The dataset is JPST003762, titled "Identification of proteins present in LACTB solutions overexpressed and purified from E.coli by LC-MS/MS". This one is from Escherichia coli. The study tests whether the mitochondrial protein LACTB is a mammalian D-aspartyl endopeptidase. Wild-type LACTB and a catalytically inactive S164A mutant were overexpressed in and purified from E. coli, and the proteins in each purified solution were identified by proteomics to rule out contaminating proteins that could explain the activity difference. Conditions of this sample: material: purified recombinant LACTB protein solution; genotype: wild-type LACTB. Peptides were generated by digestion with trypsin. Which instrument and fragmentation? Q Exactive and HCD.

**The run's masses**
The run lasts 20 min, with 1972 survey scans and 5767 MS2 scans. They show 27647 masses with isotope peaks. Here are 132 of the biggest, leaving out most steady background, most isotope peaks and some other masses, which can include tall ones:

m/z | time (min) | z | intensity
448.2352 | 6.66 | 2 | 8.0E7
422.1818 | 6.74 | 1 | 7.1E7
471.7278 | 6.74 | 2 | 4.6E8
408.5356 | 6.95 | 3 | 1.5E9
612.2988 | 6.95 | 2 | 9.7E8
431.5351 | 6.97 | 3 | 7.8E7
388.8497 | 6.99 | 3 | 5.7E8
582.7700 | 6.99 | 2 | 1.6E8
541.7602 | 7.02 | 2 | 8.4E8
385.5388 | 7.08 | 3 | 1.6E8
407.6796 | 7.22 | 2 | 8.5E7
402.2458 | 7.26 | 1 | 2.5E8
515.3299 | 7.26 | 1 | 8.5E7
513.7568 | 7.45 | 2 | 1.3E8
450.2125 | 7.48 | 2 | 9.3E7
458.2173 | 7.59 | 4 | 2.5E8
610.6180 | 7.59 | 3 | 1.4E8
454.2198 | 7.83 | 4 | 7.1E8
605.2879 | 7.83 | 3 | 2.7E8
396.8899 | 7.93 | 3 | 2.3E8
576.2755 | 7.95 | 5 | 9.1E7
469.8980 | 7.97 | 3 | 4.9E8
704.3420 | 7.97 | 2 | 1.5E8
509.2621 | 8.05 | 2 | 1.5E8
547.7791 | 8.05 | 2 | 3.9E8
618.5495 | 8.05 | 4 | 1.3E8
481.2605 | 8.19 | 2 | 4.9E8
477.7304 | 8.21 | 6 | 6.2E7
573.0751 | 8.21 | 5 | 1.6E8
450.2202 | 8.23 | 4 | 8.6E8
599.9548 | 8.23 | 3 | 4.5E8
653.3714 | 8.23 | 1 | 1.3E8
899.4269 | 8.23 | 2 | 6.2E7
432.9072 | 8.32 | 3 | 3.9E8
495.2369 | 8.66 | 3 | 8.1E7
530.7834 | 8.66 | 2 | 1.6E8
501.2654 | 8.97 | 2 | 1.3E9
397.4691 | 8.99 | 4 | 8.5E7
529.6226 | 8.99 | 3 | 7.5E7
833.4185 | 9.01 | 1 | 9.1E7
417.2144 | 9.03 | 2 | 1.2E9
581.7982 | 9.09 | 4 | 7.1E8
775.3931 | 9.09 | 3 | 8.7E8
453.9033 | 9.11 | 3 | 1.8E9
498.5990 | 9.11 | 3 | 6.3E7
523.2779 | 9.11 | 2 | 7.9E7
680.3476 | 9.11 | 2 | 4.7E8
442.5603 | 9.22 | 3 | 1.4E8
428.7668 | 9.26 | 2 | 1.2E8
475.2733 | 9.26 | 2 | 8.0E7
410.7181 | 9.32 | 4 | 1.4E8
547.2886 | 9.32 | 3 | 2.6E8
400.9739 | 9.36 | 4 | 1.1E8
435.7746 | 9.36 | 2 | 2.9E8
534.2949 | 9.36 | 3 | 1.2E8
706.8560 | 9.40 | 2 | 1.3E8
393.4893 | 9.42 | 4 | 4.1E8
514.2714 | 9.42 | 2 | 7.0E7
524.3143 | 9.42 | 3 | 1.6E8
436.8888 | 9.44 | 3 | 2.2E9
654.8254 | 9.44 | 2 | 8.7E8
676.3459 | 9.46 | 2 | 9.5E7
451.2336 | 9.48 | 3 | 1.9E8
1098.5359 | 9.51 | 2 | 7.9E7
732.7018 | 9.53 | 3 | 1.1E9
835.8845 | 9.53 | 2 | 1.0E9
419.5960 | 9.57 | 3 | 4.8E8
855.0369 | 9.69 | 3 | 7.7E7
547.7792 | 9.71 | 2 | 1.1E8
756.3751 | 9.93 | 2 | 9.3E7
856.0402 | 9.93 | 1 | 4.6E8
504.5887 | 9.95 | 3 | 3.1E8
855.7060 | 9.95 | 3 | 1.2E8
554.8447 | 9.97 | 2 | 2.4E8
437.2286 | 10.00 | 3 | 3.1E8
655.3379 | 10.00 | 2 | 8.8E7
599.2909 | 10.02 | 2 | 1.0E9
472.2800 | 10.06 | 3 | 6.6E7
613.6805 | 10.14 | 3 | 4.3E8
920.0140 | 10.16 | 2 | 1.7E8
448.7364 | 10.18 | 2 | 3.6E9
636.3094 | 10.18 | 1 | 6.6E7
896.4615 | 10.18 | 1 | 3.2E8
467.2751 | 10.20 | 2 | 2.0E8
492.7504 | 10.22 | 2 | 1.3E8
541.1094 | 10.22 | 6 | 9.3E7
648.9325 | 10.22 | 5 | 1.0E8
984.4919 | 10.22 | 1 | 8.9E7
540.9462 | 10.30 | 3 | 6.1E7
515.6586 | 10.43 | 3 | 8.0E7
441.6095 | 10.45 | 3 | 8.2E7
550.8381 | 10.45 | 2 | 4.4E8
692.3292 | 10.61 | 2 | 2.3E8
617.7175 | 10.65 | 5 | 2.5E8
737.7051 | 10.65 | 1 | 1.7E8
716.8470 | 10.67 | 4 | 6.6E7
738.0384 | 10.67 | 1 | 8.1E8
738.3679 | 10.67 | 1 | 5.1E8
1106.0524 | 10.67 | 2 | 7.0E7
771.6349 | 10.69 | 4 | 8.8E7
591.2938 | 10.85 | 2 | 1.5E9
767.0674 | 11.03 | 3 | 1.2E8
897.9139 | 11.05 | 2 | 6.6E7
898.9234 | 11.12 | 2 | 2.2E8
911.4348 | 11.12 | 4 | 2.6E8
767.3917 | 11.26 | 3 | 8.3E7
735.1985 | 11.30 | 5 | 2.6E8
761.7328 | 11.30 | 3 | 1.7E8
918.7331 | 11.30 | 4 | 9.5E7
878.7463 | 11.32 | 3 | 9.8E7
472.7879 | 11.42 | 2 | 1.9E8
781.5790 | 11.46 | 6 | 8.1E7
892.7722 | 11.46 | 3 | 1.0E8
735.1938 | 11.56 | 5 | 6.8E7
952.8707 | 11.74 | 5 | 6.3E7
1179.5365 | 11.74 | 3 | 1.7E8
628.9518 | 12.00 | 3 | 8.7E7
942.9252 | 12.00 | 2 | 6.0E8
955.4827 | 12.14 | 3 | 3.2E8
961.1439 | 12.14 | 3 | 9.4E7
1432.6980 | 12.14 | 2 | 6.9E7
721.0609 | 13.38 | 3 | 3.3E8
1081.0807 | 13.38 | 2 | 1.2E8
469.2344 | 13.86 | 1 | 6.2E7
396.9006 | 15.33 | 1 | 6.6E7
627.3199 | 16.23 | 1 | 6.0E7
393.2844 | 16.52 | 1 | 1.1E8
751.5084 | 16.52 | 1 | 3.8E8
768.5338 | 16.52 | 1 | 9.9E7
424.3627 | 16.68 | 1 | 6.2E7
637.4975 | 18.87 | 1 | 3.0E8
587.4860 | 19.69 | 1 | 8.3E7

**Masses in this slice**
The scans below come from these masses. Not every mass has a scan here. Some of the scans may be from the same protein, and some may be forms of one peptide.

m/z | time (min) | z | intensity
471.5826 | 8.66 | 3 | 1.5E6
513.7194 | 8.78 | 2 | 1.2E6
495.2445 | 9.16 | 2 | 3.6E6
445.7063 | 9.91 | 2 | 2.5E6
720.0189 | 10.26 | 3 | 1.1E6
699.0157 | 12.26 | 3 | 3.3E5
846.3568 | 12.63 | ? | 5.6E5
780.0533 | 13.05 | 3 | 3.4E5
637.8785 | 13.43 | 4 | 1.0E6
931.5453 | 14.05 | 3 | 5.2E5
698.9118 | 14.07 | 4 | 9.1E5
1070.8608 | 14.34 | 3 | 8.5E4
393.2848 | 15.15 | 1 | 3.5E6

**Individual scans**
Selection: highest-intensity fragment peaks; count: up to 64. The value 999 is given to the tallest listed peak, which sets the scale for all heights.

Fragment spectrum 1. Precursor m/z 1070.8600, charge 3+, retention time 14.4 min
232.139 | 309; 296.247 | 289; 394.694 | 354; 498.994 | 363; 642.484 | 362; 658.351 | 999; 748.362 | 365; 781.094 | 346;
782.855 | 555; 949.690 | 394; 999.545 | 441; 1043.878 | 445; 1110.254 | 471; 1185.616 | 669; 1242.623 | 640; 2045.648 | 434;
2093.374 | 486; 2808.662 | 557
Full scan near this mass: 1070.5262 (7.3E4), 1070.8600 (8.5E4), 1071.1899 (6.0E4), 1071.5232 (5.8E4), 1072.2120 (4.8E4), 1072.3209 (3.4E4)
First choice: EGNNLYCEVPINFAM(ox)AALGGEIEVPTLDGR isolated at M+2, probability 0.50 / another sequence or form, probability 0.50
Source protein: Chaperone protein DnaJ (dnaJ, Q8XA65), if the peptide is right
Fragment annotation: 232.139 = y2, 658.351 = y6, 999.545 = y9, 1185.616 = y11, 1242.623 = y12

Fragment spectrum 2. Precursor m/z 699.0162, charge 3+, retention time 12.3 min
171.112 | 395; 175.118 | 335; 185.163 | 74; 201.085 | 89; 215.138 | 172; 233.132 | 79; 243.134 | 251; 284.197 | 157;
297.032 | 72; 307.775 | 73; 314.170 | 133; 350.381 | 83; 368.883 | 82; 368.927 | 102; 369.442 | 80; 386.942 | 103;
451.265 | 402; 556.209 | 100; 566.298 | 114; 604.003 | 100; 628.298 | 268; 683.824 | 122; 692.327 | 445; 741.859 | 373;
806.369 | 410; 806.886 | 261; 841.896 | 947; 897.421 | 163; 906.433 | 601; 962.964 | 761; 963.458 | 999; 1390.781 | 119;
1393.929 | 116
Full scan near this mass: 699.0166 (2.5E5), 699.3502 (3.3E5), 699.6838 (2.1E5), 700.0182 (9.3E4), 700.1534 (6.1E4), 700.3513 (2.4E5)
First choice: AVLEAEVQMCGELRDYLR, probability 0.99
Source protein: Beta-galactosidase (lacZ, P00722)
Fragment annotation: 171.112 = b2, 175.118 = y1, 201.085 = internal EA, 215.138 = internal LE-CO, 243.134 = internal LE, 284.197 = b3, 314.170 = internal LEA, 451.265 = y3, 566.298 = y4, 628.298 = y10^2+, 683.824 = y11-NH3^2+, 692.327 = y11^2+, 741.859 = y12^2+, 806.369 = y13^2+, 841.896 = y14^2+, 897.421 = y15-H2O^2+, 906.433 = y15^2+, 962.964 = y16^2+, 963.458 = y16^2+ isotope

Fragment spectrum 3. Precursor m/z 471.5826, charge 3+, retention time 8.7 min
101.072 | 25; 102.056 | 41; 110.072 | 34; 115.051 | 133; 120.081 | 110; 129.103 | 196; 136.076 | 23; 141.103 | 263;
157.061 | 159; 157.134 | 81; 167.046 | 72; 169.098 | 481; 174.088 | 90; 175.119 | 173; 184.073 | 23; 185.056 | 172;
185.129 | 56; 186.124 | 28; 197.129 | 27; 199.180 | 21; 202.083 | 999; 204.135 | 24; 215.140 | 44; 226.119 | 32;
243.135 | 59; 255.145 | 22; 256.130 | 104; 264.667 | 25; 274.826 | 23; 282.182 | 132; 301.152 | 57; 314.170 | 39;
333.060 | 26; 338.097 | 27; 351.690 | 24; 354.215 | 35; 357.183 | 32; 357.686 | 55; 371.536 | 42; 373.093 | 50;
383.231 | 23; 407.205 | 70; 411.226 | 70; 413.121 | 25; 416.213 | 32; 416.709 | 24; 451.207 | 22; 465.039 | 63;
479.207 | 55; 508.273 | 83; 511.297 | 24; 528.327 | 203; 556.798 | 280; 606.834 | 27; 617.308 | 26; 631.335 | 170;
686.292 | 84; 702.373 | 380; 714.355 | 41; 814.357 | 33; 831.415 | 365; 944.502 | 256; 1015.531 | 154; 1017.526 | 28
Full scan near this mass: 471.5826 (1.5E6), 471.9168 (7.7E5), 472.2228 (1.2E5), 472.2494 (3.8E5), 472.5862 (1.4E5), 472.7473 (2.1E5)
First choice: SNVPALEACPQKR, probability 0.99
Source protein: Small ribosomal subunit protein uS12 (rpsL, P0A7S5)
Fragment annotation: 101.072 = imm. Q, 102.056 = imm. E, 141.103 = internal PA-CO, 157.134 = internal AL-CO, 169.098 = internal PA, 174.088 = a2, 175.119 = y1, 184.073 = b2-H2O, 185.056 = b2-NH3, 185.129 = internal AL, 197.129 = internal VP, 202.083 = b2, 215.140 = internal LE-CO, 226.119 = internal PQ, 243.135 = internal LE, 264.667 = y4^2+, 282.182 = internal PAL, 301.152 = b3, 314.170 = internal ALE, 351.690 = y6^2+, 354.215 = internal PQK, 371.536 = y10^3+, 407.205 = y7-H2O^2+, 411.226 = internal PALE, 416.213 = y7^2+, 508.273 = y9^2+, 511.297 = y4-NH3, 528.327 = y4, 556.798 = y10^2+, 631.335 = y5, 702.373 = y6, 831.415 = y7, 944.502 = y8, 1015.531 = y9

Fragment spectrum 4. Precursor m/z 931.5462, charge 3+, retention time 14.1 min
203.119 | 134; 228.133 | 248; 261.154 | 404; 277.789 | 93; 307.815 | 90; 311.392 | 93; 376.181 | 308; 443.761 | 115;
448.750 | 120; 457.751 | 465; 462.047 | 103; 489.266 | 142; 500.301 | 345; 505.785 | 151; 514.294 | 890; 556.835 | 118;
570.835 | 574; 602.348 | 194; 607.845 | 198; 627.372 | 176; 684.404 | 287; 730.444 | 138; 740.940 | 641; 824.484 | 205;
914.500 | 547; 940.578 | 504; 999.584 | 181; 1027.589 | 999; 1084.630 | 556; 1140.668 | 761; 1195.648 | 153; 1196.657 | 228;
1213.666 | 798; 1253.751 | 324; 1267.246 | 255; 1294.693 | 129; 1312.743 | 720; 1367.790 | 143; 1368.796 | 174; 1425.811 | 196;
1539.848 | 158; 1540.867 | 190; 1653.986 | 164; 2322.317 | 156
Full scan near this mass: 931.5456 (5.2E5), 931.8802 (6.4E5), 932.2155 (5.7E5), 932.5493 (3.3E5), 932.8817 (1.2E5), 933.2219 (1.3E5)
First choice: IGSSRAITQLILNLVEGSPIKLIDGGK, probability 0.99
Source protein: Bifunctional polymyxin resistance protein ArnA (arnA, P77398)
Fragment annotation: 228.133 = internal LN, 261.154 = y3, 376.181 = y4, 448.750 = b9-H2O^2+, 457.751 = b9^2+, 489.266 = y5, 505.785 = b10-NH3^2+, 514.294 = b10^2+, 570.835 = b11^2+, 602.348 = y6, 627.372 = b12^2+, 684.404 = b13^2+, 730.444 = y7, 740.940 = b14^2+, 914.500 = b9, 940.578 = y9, 999.584 = a10, 1027.589 = b10, 1084.630 = y11, 1140.668 = b11, 1195.648 = y12-H2O, 1196.657 = y12-NH3, 1213.666 = y12, 1253.751 = b12, 1312.743 = y13, 1367.790 = b13, 1368.796 = b13 isotope, 1425.811 = y14, 1539.848 = y15

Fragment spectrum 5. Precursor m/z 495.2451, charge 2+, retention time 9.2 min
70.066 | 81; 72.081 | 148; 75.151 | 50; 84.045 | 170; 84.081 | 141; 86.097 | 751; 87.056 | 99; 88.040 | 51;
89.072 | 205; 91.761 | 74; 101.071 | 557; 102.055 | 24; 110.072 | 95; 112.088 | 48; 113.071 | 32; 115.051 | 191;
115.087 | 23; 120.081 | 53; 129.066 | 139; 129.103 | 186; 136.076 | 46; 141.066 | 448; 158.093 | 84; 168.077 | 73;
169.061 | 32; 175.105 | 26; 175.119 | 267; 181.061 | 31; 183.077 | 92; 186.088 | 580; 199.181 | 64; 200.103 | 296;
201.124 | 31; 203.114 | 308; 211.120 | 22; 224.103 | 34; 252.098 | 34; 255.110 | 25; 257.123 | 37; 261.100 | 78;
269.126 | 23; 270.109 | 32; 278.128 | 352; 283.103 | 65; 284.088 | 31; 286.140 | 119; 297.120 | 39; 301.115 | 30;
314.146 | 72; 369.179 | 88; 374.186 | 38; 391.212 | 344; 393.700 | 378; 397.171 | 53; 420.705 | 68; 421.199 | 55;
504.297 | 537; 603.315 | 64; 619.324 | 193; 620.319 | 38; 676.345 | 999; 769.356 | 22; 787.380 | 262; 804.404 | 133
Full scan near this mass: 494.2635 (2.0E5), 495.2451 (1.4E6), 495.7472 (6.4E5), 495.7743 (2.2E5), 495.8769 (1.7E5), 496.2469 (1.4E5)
First choice: GGAQGDLLCR, probability 0.99
Source protein: Chaperone protein DnaJ (dnaJ, Q8XA65)
Fragment annotation: 84.045 = imm. Q-NH3, 86.097 = imm. L/I, 87.056 = a2, 88.040 = imm. D, 101.071 = imm. Q, 112.088 = imm. R-NH3, 115.051 = b2, 129.066 = internal GA, 158.093 = a3, 168.077 = b3-H2O, 175.119 = y1, 186.088 = b3, 200.103 = internal AQ, 257.123 = internal GAQ, 261.100 = y2-NH3, 278.128 = y2, 286.140 = internal GDL, 297.120 = b4-NH3, 301.115 = internal QGD, 314.146 = b4, 374.186 = y3-NH3, 391.212 = y3, 393.700 = y7-H2O^2+, 504.297 = y4, 619.324 = y5, 676.345 = y6, 787.380 = y7-NH3, 804.404 = y7

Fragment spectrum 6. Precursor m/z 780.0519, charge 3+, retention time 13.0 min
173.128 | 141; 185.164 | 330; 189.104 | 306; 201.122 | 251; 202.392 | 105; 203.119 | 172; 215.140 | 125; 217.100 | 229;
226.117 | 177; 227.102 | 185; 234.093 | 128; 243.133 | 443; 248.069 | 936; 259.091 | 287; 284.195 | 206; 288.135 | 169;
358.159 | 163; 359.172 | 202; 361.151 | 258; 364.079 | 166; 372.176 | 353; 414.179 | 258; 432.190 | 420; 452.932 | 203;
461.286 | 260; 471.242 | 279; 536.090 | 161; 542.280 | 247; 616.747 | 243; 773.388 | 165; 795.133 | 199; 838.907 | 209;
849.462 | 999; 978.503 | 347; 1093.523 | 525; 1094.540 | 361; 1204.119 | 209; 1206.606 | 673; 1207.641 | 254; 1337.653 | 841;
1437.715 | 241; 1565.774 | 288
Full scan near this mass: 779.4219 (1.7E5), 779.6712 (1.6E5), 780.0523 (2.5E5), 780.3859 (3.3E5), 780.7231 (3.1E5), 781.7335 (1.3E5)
First choice: SGCLAVIEEVMLDEPQYWKK, probability 0.99
Source protein: D-tagatose-1,6-bisphosphate aldolase subunit GatZ (gatZ, Q8X7H4)
Fragment annotation: 189.104 = internal CL-CO, 215.140 = internal IE-CO, 217.100 = internal CL, 226.117 = internal PQ, 227.102 = internal EP, 243.133 = internal IE, 248.069 = b3, 259.091 = internal EE, 284.195 = internal LAV, 288.135 = internal CLA, 358.159 = internal EEV, 361.151 = b4, 372.176 = internal IEE, 414.179 = b5-H2O, 432.190 = b5, 461.286 = y3, 471.242 = internal VIEE, 773.388 = b8, 838.907 = y13-H2O^2+, 849.462 = y6, 978.503 = y7, 1093.523 = y8, 1206.606 = y9, 1337.653 = y10, 1565.774 = y12

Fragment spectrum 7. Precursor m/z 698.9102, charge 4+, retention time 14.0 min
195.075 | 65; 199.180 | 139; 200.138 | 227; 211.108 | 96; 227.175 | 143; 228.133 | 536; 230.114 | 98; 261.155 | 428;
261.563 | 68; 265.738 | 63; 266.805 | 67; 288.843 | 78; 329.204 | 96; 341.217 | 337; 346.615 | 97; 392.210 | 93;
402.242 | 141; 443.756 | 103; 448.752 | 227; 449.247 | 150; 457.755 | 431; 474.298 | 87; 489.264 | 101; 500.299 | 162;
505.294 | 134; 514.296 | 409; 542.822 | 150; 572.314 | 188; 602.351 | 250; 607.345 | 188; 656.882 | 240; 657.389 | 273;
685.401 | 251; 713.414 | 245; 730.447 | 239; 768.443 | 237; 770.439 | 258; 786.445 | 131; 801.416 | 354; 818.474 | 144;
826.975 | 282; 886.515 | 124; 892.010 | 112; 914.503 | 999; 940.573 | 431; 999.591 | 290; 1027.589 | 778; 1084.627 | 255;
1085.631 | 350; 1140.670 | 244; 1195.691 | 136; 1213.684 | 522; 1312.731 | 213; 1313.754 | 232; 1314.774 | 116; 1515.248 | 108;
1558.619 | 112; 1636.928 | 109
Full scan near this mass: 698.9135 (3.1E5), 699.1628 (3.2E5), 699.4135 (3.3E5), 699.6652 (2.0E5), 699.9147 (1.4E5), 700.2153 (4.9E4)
The same neutral mass as scan 4, in a different charge state and at about the same time. Recurring here: scan 4's y3, y5, y6, y7, y9, y11, y12 and y13.
First choice: IGSSRAITQLILNLVEGSPIKLIDGGK, probability 0.99
Source protein: Bifunctional polymyxin resistance protein ArnA (arnA, P77398)
Fragment annotation: 199.180 = internal LI-CO, 200.138 = internal LN-CO, 227.175 = internal LI, 228.133 = internal LN, 230.114 = internal TQ, 261.155 = y3, 341.217 = internal ILN, 448.752 = b9-H2O^2+, 449.247 = b9-NH3^2+, 457.755 = b9^2+, 489.264 = y5, 505.294 = b10-H2O^2+, 514.296 = b10^2+, 542.822 = y11^2+, 572.314 = b6, 602.351 = y6, 607.345 = y12^2+, 656.882 = y13^2+, 657.389 = y13^2+ isotope, 685.401 = b7, 713.414 = y14^2+, 730.447 = y7, 768.443 = b8-H2O, 770.439 = y15^2+, 786.445 = b8, 818.474 = y16-NH3^2+, 826.975 = y16^2+, 914.503 = b9, 940.573 = y9, 999.591 = a10, 1027.589 = b10, 1084.627 = y11, 1140.670 = b11, 1213.684 = y12, 1312.731 = y13, 1314.774 = b26-H2O^2+

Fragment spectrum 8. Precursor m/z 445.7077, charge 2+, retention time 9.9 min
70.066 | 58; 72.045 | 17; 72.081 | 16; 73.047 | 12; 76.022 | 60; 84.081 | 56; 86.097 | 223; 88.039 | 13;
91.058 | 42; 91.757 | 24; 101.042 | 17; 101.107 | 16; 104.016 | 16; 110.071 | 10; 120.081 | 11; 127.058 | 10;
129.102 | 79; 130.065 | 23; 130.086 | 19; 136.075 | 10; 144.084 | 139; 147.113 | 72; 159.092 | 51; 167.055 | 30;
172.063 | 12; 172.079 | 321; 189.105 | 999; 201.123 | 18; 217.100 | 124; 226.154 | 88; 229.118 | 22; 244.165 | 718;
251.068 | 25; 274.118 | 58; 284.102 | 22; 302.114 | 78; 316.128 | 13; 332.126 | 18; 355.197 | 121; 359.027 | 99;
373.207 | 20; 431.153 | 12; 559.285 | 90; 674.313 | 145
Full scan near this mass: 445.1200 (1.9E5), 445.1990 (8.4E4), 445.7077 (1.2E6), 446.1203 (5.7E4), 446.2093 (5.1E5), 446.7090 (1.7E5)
First choice: CLDWEPK, probability 0.98
Source protein: Bifunctional polymyxin resistance protein ArnA (arnA, P77398)
Fragment annotation: 70.066 = imm. P, 76.022 = a1, 84.081 = imm. K-NH3, 86.097 = imm. L/I, 88.039 = imm. D, 101.107 = imm. K, 129.102 = y1-H2O, 130.086 = y1-NH3, 147.113 = y1, 159.092 = imm. W, 189.105 = a2, 201.123 = internal LD-CO, 217.100 = b2, 226.154 = y2-H2O, 229.118 = internal LD, 244.165 = y2, 274.118 = internal DW-CO, 302.114 = internal DW, 316.128 = internal WE, 332.126 = b3, 355.197 = y3-H2O, 373.207 = y3, 431.153 = internal DWE, 559.285 = y4, 674.313 = y5

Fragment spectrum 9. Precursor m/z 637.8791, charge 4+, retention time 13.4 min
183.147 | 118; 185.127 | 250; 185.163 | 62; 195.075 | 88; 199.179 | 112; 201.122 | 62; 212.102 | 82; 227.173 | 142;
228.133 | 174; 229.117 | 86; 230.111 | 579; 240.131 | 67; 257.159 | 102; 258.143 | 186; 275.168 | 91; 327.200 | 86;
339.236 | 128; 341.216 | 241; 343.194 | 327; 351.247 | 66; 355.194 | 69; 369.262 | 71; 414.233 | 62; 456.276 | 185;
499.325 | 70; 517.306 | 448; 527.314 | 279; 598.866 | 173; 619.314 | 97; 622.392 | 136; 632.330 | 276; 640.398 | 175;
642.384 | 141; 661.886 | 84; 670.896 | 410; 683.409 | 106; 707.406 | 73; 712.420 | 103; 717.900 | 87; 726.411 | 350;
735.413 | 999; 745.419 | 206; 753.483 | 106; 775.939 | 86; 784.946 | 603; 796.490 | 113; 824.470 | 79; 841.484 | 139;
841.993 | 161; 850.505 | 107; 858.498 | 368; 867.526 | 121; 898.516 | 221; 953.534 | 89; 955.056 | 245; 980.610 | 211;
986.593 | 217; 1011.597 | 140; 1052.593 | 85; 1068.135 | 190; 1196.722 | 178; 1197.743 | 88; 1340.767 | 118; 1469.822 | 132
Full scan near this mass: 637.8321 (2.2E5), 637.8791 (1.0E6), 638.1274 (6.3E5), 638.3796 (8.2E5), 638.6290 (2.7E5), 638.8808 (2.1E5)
First choice: AITQLILNLVEGSPIKLIDGGKQK, probability 0.90
Source protein: Bifunctional polymyxin resistance protein ArnA (arnA, P77398)
Fragment annotation: 185.127 = b2, 199.179 = internal LI-CO, 201.122 = internal VE-CO, 212.102 = internal TQ-H2O, 227.173 = internal LI, 228.133 = internal LN, 229.117 = internal VE, 230.111 = internal TQ, 257.159 = y2-H2O, 258.143 = y2-NH3, 275.168 = y2, 327.200 = internal NLV, 339.236 = internal PIK, 341.216 = internal ILN, 343.194 = internal ITQ, 355.194 = internal GSPI, 414.233 = b4, 456.276 = internal ITQL, 517.306 = y5, 527.314 = b5, 598.866 = y11^2+, 622.392 = b6-H2O, 632.330 = y6, 640.398 = b6, 642.384 = y12^2+, 661.886 = y13-H2O^2+, 670.896 = y13^2+, 712.420 = y20^3+, 726.411 = y14-H2O^2+, 735.413 = y14^2+, 745.419 = y7, 753.483 = b7, 775.939 = y15-H2O^2+, 784.946 = y15^2+, 841.484 = y16^2+, 841.993 = y16^2+ isotope, 850.505 = b8-NH3, 858.498 = y8, 867.526 = b8, 898.516 = y17^2+, 955.056 = y18^2+, 980.610 = b9, 986.593 = y9, 1011.597 = y19^2+, 1068.135 = y20^2+, 1196.722 = y11, 1340.767 = y13, 1469.822 = y14

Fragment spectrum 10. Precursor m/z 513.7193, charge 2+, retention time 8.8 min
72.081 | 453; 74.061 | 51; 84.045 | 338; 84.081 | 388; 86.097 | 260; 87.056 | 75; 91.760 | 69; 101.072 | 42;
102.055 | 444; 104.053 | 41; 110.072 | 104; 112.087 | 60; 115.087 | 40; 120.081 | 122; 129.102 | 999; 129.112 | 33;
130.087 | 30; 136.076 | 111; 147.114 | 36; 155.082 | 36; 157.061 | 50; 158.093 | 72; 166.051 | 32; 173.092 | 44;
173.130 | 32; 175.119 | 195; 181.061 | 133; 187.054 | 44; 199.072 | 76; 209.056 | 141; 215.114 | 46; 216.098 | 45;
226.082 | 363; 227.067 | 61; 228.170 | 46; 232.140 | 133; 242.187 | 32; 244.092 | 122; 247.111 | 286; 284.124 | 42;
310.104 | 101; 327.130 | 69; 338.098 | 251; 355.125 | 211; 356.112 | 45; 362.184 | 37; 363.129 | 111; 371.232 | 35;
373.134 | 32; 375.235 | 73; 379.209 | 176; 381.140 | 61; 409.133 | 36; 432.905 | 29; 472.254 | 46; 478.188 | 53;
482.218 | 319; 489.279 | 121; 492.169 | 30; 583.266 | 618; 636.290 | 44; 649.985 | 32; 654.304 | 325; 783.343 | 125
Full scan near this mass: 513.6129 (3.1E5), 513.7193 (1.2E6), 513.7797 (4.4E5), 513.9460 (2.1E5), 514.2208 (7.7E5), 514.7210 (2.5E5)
First choice: ENEATCFGR, probability 0.99
Source protein: Bifunctional polymyxin resistance protein ArnA (arnA, P77398)
Fragment annotation: 74.061 = imm. T, 84.045 = imm. E-H2O, 87.056 = imm. N, 102.055 = a1, 112.087 = imm. R-NH3, 120.081 = imm. F, 129.112 = imm. R, 155.082 = internal AT-H2O, 158.093 = y1-NH3, 173.092 = internal AT, 175.119 = y1, 215.114 = y2-NH3, 216.098 = a2, 226.082 = b2-H2O, 227.067 = b2-NH3, 232.140 = y2, 244.092 = b2, 355.125 = b3-H2O, 356.112 = b3-NH3, 362.184 = y3-NH3, 373.134 = b3, 379.209 = y3, 482.218 = y4, 583.266 = y5, 636.290 = y6-H2O, 654.304 = y6, 783.343 = y7

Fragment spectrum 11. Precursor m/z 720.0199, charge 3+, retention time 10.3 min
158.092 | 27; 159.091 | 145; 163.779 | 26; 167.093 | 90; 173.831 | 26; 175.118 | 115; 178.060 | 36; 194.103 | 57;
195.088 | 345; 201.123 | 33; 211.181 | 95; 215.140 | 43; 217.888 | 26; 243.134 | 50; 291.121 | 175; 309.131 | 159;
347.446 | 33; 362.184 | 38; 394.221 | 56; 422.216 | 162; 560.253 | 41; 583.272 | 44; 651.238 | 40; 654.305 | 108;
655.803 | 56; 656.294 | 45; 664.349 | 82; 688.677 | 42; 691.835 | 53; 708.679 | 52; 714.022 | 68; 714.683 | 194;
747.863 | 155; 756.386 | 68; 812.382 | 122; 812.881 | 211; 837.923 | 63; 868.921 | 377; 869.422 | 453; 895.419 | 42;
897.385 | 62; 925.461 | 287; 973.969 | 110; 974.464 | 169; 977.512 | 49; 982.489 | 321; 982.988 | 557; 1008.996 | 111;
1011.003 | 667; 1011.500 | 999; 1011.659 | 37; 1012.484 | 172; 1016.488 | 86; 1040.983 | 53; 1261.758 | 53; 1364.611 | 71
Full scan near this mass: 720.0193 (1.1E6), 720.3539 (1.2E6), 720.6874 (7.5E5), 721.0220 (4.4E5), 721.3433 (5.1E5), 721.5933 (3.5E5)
Against scan 10, the neutral mass is about 1131.61 Da heavier. The peaks in common include that scan's y1, y5 and y6.
First choice: HGNILEIAQRENEATCFGR, probability 0.99
Source protein: Bifunctional polymyxin resistance protein ArnA (arnA, P77398)
Fragment annotation: 158.092 = y1-NH3, 167.093 = a2, 175.118 = y1, 195.088 = b2, 215.140 = internal LE-CO, 243.134 = internal LE, 291.121 = b3-H2O, 309.131 = b3, 362.184 = y3-NH3, 394.221 = a4, 422.216 = b4, 583.272 = y5, 654.305 = y6, 655.803 = y11^2+, 664.349 = b6, 714.022 = prec-H2O^3+, 747.863 = y13^2+, 812.382 = y14^2+, 812.881 = y14^2+ isotope, 868.921 = y15^2+, 869.422 = y15^2+ isotope, 897.385 = y8, 925.461 = y16^2+, 973.969 = y17-NH3^2+, 974.464 = y17-NH3^2+ isotope, 982.489 = y17^2+, 982.988 = y17^2+ isotope, 1011.003 = y18^2+, 1011.500 = y18^2+ isotope, 1364.611 = y12-NH3

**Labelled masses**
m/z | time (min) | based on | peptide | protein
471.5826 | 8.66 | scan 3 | SNVPALEACPQKR | rpsL
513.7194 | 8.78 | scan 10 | ENEATCFGR | arnA
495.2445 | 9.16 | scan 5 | GGAQGDLLCR | dnaJ
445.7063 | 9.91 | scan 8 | CLDWEPK | arnA
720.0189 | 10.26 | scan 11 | HGNILEIAQRENEATCFGR | arnA
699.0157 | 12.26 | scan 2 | AVLEAEVQMCGELRDYLR | lacZ
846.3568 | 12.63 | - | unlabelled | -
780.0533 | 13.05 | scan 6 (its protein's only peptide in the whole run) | SGCLAVIEEVMLDEPQYWKK | gatZ (rests on one peptide)
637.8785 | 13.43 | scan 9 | AITQLILNLVEGSPIKLIDGGKQK | arnA
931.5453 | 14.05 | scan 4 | IGSSRAITQLILNLVEGSPIKLIDGGK | arnA
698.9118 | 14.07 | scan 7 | IGSSRAITQLILNLVEGSPIKLIDGGK | arnA
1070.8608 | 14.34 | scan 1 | EGNNLYCEVPINFAM(ox)AALGGEIEVPTLDGR isolated at M+2 (uncertain) | dnaJ, if the peptide is right
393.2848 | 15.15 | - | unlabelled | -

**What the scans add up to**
- Scans 4, 7, 8, 9, 10 and 11: 5 peptides of Bifunctional polymyxin resistance protein ArnA (arnA, P77398). These scans cover residues 182-200, 506-534 and 629-635 of its 660 residues.